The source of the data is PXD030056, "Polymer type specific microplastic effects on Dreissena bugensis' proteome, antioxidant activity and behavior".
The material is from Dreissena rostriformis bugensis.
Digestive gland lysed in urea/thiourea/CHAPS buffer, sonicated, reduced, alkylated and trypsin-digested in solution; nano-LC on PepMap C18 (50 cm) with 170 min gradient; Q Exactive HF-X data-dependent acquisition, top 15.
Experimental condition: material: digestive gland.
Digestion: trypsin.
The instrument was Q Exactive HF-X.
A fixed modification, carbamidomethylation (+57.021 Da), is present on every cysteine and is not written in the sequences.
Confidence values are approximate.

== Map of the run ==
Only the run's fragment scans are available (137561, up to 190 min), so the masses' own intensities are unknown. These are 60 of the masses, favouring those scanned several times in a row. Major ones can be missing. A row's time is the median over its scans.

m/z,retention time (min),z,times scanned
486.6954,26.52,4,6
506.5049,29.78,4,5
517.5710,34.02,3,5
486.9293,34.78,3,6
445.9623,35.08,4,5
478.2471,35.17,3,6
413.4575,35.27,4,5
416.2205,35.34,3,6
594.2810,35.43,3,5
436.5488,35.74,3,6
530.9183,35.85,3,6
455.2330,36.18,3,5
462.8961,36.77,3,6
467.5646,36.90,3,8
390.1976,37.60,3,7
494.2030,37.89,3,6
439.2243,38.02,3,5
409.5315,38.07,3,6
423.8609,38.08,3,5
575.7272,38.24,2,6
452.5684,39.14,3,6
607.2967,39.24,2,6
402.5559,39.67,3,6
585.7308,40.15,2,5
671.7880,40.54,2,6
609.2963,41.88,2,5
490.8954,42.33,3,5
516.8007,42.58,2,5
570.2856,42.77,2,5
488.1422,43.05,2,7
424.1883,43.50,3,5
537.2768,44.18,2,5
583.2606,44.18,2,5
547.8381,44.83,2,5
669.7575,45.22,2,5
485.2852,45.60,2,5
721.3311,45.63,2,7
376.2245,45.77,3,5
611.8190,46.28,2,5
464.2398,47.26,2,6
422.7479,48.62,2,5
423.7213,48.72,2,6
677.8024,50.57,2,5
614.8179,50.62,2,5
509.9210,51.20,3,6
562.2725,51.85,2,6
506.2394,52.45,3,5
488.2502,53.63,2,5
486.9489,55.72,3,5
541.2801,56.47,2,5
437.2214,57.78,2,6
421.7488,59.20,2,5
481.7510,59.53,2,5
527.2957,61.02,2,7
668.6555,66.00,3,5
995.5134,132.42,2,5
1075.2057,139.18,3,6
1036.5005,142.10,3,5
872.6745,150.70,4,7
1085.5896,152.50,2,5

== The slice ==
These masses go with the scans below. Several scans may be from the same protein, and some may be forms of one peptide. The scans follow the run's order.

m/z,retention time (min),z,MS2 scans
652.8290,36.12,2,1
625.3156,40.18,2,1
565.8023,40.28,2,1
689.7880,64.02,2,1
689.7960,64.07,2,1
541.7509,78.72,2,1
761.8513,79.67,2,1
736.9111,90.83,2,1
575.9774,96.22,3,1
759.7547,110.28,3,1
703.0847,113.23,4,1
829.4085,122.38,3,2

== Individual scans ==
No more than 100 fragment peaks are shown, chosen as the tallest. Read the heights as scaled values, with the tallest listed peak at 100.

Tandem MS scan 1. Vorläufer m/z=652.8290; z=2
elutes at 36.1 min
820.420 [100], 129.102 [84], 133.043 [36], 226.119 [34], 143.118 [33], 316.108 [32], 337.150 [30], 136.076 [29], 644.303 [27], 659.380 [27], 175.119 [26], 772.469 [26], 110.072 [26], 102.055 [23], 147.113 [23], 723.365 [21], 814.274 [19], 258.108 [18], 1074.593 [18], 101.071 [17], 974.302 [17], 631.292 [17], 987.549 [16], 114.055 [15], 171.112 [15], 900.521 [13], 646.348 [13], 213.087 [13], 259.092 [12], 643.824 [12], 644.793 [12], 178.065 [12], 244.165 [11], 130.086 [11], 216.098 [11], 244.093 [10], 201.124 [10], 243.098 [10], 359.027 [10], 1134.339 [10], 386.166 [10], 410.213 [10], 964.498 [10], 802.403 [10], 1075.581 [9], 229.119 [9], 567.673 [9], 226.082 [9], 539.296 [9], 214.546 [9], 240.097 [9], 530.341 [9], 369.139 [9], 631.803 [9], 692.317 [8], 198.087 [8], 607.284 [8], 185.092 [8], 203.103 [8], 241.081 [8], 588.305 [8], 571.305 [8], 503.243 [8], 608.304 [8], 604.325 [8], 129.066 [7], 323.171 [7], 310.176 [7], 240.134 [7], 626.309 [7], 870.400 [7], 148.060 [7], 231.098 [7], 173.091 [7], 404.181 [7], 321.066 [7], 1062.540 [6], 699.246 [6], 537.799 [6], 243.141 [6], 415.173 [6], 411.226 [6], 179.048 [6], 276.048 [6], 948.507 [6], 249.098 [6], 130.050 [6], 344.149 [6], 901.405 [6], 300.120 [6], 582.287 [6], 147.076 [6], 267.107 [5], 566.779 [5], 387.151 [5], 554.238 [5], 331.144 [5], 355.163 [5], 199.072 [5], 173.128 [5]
Interpretation: (ac)-AENKPPQSTYK
Est. probability: 0.99
Not ruled out: none in contention
Ion assignments:
101.071 → Imm-Q
102.055 → Imm-E
114.055 → b1
129.102 → y1-H2O
130.086 → y1-NH3
136.076 → Imm-Y
147.113 → y1
243.098 → b2
310.176 → y2
323.171 → internal-PPQ
411.226 → y3
582.287 → b5
608.304 → y5-H2O
626.309 → y5
643.824 → precursor-H2O^2
644.303 → precursor-NH3^2
723.365 → y6
802.403 → y7-H2O
820.420 → y7
948.507 → y8
1062.540 → y9

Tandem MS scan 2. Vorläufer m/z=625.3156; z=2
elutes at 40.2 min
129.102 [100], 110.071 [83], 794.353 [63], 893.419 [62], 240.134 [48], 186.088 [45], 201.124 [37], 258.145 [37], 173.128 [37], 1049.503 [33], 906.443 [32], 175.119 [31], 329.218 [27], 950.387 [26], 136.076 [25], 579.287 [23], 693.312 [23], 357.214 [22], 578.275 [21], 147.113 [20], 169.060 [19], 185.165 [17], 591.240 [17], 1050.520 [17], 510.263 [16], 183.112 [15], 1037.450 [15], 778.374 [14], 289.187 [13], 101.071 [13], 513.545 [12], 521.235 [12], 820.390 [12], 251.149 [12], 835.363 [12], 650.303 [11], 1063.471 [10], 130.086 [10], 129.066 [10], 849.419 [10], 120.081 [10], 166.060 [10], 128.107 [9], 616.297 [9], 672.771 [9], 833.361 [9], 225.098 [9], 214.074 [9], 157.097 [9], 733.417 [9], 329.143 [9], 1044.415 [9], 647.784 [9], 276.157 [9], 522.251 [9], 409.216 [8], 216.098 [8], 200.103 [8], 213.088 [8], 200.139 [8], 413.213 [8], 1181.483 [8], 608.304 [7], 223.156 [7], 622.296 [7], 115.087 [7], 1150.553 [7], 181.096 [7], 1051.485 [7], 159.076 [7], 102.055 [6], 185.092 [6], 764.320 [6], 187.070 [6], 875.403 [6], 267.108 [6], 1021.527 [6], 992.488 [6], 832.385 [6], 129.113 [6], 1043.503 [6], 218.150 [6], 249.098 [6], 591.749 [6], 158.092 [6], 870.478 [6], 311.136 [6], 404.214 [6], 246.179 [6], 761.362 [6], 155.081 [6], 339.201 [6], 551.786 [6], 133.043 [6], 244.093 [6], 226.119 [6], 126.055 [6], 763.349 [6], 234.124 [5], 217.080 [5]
Interpretation: VTGVVTDSSDAAK
Est. probability: 0.99
Not ruled out: none in contention
Ion assignments:
129.102 → y1-H2O
130.086 → y1-NH3
147.113 → y1
173.128 → a2
183.112 → b2-H2O
200.139 → y2-H2O
201.124 → b2
218.150 → y2
240.134 → b3-H2O
258.145 → b3
289.187 → y3
329.218 → a4
339.201 → b4-H2O
357.214 → b4
404.214 → y4
578.275 → y6
693.312 → y7
794.353 → y8
875.403 → y9-H2O
893.419 → y9
992.488 → y10
1049.503 → y11
1150.553 → y12

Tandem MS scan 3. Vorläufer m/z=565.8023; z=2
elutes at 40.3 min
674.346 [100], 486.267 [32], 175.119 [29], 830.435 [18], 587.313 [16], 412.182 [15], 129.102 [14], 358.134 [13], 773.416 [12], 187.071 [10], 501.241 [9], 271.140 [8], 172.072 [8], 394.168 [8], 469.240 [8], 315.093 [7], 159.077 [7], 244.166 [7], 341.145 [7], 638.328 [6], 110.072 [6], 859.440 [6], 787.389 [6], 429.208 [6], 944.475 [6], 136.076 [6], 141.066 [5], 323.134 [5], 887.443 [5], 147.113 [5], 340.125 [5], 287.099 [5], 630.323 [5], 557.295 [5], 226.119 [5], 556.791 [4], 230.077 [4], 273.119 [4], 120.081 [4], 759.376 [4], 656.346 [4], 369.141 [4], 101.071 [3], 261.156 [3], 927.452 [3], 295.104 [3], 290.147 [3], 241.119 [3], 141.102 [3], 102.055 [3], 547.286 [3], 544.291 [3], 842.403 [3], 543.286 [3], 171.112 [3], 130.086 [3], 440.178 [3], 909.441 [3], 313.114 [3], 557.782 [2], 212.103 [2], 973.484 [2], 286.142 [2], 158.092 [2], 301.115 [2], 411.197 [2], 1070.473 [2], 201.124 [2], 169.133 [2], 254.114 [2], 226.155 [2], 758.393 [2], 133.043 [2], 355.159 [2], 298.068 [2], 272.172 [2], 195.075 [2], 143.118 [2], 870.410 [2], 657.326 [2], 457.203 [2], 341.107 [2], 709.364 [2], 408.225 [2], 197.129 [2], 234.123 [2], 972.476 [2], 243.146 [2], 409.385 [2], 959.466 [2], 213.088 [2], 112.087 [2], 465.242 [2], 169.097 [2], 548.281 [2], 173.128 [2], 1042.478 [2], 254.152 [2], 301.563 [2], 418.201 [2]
Interpretation: KNDTKNWPK
Est. probability: 0.90
Not ruled out: none in contention
Ion assignments:
129.102 → y1-H2O
130.086 → y1-NH3
147.113 → y1
226.119 → b2-NH3
226.155 → y2-H2O
243.146 → b2
244.166 → y2
341.145 → b3-NH3
544.291 → y4
556.791 → precursor-H2O^2
557.295 → precursor-NH3^2
587.313 → b5
773.416 → y6
859.440 → a7
870.410 → b7-NH3
887.443 → b7

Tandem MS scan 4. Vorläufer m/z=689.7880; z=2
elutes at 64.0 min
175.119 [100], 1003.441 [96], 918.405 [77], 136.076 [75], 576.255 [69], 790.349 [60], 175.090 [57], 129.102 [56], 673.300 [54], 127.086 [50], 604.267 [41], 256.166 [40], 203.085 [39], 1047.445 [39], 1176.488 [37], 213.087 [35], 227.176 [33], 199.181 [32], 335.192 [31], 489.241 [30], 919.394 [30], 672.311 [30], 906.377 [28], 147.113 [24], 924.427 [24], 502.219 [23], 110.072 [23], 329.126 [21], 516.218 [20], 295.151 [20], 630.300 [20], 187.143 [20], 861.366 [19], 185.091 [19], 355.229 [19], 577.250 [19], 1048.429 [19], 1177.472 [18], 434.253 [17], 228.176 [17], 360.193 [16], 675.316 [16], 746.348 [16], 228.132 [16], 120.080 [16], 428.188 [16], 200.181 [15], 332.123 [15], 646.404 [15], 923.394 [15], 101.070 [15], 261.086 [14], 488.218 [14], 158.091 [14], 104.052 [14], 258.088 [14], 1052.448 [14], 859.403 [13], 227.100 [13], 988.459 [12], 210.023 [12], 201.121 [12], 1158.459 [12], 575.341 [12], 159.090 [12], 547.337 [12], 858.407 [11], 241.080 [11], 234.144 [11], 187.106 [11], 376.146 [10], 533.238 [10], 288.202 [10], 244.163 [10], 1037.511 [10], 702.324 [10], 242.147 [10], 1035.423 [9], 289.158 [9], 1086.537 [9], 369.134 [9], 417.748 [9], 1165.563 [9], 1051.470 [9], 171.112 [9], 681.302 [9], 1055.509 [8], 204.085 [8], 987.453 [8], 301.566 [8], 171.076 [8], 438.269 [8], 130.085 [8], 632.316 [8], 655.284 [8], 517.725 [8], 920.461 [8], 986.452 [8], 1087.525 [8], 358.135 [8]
Interpretation: AMEEGAWDEANR
Est. probability: 0.99
Not ruled out: none in contention
Ion assignments:
104.052 → Imm-M
158.091 → y1-NH3
159.090 → Imm-W
175.090 → a2
175.119 → y1
203.085 → b2
289.158 → y2
332.123 → b3
489.241 → y4
604.267 → y5
790.349 → y6
918.405 → y8
1047.445 → y9
1176.488 → y10

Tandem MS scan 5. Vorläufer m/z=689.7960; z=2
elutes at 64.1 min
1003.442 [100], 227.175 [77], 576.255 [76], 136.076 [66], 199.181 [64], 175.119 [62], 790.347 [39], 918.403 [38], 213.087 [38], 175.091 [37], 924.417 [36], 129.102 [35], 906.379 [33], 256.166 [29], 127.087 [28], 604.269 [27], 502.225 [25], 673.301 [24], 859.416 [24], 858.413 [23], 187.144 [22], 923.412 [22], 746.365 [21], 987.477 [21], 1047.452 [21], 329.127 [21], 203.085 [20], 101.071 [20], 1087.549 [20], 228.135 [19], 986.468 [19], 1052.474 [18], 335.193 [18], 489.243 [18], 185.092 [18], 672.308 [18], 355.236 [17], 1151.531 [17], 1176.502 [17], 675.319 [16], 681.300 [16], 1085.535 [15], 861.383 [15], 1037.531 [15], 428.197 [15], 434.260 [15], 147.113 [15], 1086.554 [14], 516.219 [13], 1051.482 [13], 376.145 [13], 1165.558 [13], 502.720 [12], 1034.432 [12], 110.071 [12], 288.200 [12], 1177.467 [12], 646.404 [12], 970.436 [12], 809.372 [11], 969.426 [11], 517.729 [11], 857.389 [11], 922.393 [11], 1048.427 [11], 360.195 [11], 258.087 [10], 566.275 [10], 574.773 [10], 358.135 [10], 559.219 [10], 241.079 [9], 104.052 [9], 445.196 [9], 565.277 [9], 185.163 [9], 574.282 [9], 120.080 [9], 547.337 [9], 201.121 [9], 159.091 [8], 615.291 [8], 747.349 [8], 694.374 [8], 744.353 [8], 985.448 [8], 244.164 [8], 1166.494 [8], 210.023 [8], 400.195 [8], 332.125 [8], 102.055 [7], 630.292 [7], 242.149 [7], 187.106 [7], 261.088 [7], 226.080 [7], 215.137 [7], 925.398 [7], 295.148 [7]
Same precursor as scan 4 and at about the same time. Shared peaks include that scan's b3, y1, y4, y5, y6, y8, y9 and y10.
Interpretation: AMEEGAWDEANR
Est. probability: 0.90
Not ruled out: none in contention
Ion assignments:
102.055 → Imm-E
104.052 → Imm-M
159.091 → Imm-W
175.091 → a2
175.119 → y1
203.085 → b2
332.125 → b3
360.195 → y3
489.243 → y4
604.269 → y5
790.347 → y6
861.383 → y7
918.403 → y8
1047.452 → y9
1176.502 → y10

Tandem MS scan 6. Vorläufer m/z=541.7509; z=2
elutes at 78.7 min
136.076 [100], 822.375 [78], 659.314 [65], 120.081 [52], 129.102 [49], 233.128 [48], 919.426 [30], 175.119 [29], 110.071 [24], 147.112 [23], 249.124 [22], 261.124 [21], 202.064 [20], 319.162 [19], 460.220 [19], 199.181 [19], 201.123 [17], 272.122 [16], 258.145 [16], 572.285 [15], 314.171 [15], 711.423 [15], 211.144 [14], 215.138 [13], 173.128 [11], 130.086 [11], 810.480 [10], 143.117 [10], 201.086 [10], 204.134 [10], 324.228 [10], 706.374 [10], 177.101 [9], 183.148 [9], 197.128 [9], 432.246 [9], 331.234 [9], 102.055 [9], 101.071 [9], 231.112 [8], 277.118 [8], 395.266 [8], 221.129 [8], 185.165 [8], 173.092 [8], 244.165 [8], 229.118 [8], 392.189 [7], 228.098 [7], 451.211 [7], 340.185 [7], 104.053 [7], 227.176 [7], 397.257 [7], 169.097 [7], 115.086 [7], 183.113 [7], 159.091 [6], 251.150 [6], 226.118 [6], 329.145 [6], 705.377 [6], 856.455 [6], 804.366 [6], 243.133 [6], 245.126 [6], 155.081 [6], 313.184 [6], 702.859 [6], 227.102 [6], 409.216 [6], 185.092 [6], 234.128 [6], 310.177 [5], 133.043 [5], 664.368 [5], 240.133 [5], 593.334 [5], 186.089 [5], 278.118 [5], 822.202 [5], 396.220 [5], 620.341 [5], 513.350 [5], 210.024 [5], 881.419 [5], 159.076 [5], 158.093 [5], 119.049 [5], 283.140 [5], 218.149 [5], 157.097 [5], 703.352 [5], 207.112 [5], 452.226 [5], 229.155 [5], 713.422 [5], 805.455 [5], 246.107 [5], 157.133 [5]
Interpretation: YPYSYFSR
Est. probability: 0.99
Not ruled out: none in contention
Ion assignments:
120.081 → Imm-F
136.076 → Imm-Y
158.093 → y1-NH3
175.119 → y1
233.128 → a2
245.126 → y2-NH3
261.124 → b2
392.189 → y3-NH3
409.216 → y3
451.211 → y7-H2O^2
460.220 → y7^2
572.285 → y4
659.314 → y5
804.366 → y6-H2O
822.375 → y6
919.426 → y7

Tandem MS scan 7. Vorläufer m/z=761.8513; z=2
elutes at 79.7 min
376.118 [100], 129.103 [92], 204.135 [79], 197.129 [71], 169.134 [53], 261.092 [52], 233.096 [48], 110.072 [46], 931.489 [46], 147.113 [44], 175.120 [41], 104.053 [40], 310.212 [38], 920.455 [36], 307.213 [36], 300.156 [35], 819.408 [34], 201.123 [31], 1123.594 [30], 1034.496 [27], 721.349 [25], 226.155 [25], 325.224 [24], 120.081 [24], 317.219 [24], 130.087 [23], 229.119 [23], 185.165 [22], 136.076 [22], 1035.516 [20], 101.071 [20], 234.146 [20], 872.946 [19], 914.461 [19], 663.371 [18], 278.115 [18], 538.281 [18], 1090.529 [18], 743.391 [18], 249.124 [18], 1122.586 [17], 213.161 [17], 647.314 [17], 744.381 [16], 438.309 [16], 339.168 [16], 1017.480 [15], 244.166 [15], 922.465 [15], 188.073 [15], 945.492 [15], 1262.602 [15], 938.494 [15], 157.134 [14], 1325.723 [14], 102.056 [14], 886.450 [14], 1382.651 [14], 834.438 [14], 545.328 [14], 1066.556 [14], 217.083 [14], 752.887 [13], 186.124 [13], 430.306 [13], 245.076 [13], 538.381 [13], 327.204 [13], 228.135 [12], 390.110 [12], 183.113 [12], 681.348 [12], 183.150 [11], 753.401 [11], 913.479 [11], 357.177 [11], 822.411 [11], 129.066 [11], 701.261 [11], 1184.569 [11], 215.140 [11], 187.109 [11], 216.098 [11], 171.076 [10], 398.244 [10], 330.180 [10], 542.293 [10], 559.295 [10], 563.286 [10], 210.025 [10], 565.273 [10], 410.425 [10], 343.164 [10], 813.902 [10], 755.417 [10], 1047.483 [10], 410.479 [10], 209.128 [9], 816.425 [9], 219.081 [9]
Interpretation: MEDLNTCNDLIGK
Est. probability: 0.90
Not ruled out: none in contention
Ion assignments:
102.056 → Imm-E
104.053 → Imm-M
129.103 → y1-H2O
130.087 → y1-NH3
147.113 → y1
186.124 → y2-H2O
187.109 → y2-NH3
204.135 → y2
233.096 → a2
261.092 → b2
317.219 → y3
343.164 → internal-DLN
376.118 → b3
390.110 → internal-CND
430.306 → y4
545.328 → y5
819.408 → y7
920.455 → y8
1017.480 → y9-NH3
1034.496 → y9
1262.602 → y11
Probable second peptide in the scan: KPVLVTFIAQDHPIGTTNNSK (3+), giving b2 226.155, y2 234.146, b3 325.224, b4 438.309, y7 721.349, y8 834.438, y9 931.489

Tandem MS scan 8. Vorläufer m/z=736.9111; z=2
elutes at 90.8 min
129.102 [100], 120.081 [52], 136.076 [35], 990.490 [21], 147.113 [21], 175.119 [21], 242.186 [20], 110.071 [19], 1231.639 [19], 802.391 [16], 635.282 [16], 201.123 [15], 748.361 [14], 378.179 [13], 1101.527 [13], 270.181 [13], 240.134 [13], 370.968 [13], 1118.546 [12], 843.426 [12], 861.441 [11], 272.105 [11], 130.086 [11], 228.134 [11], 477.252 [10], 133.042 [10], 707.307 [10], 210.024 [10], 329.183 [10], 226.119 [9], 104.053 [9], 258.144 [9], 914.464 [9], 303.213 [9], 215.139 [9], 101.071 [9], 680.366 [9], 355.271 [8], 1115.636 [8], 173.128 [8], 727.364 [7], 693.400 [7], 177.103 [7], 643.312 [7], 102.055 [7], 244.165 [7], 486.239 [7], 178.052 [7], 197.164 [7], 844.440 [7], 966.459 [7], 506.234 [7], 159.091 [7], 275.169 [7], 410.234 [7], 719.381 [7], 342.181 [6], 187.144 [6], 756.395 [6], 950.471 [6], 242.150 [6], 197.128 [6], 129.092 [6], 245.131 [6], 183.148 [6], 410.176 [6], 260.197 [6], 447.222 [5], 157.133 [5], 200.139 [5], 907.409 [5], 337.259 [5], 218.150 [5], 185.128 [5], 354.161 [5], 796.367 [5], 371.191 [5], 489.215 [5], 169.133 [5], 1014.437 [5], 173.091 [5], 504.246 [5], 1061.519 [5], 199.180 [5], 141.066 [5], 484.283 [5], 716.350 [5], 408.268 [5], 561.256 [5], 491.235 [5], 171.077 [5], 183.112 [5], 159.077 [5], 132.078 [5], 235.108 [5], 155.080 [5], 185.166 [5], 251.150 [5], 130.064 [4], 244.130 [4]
Interpretation: LKLQELLEQCAK
Est. probability: 0.99
Not ruled out: none in contention
Ion assignments:
101.071 → Imm-Q
102.055 → Imm-E
129.102 → y1-H2O
130.086 → y1-NH3
133.042 → Imm-C(cam)
147.113 → y1
200.139 → y2-H2O
201.123 → y2-NH3
218.150 → y2
242.186 → b2
337.259 → b3-H2O
355.271 → b3
371.191 → internal-LQE
378.179 → y3
489.215 → y4-NH3
506.234 → y4
635.282 → y5
680.366 → y11^2
748.361 → y6
843.426 → y7-H2O
861.441 → y7
990.490 → y8
1101.527 → y9-NH3
1118.546 → y9
1231.639 → y10

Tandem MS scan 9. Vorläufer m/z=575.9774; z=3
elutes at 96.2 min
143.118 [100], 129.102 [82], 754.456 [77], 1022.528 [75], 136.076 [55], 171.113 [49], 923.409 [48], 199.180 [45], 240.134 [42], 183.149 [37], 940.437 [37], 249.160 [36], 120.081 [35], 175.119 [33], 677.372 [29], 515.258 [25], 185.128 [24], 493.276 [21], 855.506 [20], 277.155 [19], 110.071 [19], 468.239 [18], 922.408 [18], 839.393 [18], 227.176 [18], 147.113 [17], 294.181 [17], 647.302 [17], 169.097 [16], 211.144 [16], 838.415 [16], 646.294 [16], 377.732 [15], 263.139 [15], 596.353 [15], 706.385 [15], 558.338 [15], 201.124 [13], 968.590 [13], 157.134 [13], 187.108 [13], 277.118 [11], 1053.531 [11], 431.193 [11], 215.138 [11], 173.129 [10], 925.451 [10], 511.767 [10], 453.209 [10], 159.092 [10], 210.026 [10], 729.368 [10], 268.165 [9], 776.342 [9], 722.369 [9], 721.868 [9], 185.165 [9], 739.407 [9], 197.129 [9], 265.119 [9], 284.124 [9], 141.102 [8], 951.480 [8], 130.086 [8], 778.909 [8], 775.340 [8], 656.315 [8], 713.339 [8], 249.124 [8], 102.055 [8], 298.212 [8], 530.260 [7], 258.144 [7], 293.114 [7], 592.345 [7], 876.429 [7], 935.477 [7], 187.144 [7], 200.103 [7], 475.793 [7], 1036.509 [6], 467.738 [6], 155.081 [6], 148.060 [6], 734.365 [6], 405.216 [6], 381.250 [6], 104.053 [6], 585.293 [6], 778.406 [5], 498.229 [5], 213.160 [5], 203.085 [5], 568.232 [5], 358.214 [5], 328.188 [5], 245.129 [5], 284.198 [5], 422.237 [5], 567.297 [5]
Interpretation: not identified

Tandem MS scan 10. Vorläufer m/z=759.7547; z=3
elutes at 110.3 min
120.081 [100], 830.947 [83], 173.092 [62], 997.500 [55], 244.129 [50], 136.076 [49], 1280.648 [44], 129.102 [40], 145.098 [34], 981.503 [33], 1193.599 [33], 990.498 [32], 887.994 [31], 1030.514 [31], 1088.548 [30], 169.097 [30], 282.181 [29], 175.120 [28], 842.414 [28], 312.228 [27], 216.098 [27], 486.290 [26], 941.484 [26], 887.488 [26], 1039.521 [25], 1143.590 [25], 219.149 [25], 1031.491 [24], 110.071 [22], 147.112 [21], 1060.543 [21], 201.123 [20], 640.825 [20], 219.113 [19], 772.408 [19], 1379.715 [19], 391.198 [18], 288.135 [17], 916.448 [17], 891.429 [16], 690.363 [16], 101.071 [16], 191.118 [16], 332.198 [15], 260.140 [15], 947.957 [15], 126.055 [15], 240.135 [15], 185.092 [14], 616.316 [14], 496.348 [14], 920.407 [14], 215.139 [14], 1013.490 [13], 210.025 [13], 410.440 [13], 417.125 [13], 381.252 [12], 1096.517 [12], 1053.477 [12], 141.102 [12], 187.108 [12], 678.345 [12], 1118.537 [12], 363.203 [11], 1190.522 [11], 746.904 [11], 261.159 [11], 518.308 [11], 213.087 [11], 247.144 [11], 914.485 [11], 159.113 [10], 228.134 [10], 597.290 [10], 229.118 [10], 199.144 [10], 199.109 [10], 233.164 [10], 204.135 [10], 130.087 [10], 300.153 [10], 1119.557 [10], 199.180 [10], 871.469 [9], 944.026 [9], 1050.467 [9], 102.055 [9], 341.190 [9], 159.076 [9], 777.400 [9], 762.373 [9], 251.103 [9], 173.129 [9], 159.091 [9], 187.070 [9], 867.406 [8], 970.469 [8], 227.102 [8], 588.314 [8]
Interpretation: unknown

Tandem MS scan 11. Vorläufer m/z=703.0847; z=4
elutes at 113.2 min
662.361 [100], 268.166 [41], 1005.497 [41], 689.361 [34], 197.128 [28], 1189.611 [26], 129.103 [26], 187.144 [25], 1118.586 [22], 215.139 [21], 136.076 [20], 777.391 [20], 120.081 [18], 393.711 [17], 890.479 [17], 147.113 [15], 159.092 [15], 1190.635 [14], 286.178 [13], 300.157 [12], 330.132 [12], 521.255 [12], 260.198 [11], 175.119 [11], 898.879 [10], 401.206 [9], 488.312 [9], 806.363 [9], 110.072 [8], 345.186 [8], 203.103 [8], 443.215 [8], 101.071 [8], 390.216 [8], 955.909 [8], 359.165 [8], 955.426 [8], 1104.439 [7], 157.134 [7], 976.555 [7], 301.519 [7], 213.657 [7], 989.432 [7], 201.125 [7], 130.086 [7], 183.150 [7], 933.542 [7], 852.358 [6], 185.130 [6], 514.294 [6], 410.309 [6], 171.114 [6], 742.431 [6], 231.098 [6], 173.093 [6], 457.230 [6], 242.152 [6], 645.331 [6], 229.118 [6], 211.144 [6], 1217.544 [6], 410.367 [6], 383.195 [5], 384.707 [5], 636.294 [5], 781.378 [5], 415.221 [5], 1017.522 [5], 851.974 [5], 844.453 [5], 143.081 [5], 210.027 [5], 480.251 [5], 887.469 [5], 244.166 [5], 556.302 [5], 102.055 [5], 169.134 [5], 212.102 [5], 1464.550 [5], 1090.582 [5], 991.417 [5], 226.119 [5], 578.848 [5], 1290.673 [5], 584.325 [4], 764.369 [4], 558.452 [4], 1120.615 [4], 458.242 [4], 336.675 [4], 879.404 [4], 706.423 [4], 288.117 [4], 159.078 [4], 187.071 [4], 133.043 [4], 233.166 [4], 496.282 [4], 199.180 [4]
Interpretation: TTKPFNPLLGETYELDHTDDMGWK at M+1
Est. probability: 0.99
Not ruled out: none in contention
Ion assignments:
102.055 → Imm-E
110.072 → Imm-H
120.081 → Imm-F
129.103 → y1-H2O
130.086 → y1-NH3
136.076 → Imm-Y
147.113 → y1
159.092 → Imm-W
203.103 → b2
300.157 → internal-LGE
336.675 → b6-NH3^2
345.186 → b6^2
384.707 → b7-H2O^2
390.216 → y3
393.711 → b7^2
401.206 → internal-LGET
521.255 → y4
689.361 → b6
852.358 → y7
898.879 → y15^2
955.426 → y16^2
989.432 → y8
1104.439 → y9
1217.544 → y10

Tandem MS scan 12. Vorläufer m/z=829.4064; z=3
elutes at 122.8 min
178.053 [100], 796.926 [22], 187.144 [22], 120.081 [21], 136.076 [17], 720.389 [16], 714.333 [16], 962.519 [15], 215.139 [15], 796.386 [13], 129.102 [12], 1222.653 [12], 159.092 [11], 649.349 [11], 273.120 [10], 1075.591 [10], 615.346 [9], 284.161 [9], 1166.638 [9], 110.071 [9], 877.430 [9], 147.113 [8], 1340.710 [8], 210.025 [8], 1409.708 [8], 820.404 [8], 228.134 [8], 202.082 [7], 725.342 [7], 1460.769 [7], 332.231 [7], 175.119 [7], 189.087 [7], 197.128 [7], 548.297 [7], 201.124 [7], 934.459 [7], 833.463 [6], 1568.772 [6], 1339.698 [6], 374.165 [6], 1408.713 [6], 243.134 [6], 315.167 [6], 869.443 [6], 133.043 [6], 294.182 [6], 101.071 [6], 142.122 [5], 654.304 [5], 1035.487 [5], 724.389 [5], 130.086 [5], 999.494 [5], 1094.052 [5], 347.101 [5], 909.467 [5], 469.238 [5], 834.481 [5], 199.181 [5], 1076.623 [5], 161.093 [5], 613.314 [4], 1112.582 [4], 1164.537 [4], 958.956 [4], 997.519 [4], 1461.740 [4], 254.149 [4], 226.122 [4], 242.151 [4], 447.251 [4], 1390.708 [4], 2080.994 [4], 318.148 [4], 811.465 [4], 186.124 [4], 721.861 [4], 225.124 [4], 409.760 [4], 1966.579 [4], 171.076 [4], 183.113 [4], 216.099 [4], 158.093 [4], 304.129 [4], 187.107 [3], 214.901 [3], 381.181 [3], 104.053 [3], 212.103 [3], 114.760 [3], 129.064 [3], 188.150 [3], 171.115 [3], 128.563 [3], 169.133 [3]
Interpretation: ITSNAMIN(deam)ACAEFLELASTDGKK at M+1
Est. probability: 0.45
Not ruled out: ITSNAMINACAEFLELASTDGKK at M+2, probability 0.35; ITSN(deam)AMINACAEFLELASTDGKK at M+1, probability 0.10
Ion assignments (best match):
104.053 → Imm-M
120.081 → Imm-F
129.102 → y1-H2O
130.086 → y1-NH3
133.043 → Imm-C(cam)
147.113 → y1
187.144 → a2
197.128 → b2-H2O
215.139 → b2
284.161 → b3-H2O
332.231 → y3
447.251 → y4
469.238 → b5-H2O
548.297 → y5
820.404 → y15^2
934.459 → y17^2
1035.487 → y19^2
1390.708 → y13-H2O
1408.713 → y13
1409.708 → y13 13C
1568.772 → y14

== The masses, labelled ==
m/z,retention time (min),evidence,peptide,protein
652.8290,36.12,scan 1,(ac)-AENKPPQSTYK,Oxysterol-binding protein (A0A9D4LFJ3)
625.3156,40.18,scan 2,VTGVVTDSSDAAK,Oxysterol-binding protein (A0A9D4LFJ3)
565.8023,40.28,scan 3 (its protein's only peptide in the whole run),KNDTKNWPK,SWIM-type domain-containing protein (A0A9D4ECI4) (rests on one peptide)
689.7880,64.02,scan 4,AMEEGAWDEANR,Oxysterol-binding protein (A0A9D4LFJ3)
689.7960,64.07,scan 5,AMEEGAWDEANR,Oxysterol-binding protein (A0A9D4LFJ3)
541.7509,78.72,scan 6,YPYSYFSR,Oxysterol-binding protein (A0A9D4LFJ3)
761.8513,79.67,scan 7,MEDLNTCNDLIGK,Oxysterol-binding protein (A0A9D4LFJ3)
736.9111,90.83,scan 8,LKLQELLEQCAK,Oxysterol-binding protein (A0A9D4LFJ3)
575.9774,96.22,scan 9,not assigned,-
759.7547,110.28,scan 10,not assigned,-
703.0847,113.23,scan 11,TTKPFNPLLGETYELDHTDDMGWK at M+1,Oxysterol-binding protein (A0A9D4LFJ3)
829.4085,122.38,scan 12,ITSNAMIN(deam)ACAEFLELASTDGKK at M+1 (uncertain),Oxysterol-binding protein (A0A9D4LFJ3)

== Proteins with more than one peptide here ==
- Scans 1, 2, 4, 5, 6, 7, 8, 11 and 12: 8 peptides of Oxysterol-binding protein (DPMN_100244, A0A9D4LFJ3, Dreissena polymorpha). These scans cover residues 2-12, 132-144, 181-203, 216-227, 445-468, 567-574, 580-592 and 671-682 of its 785 residues.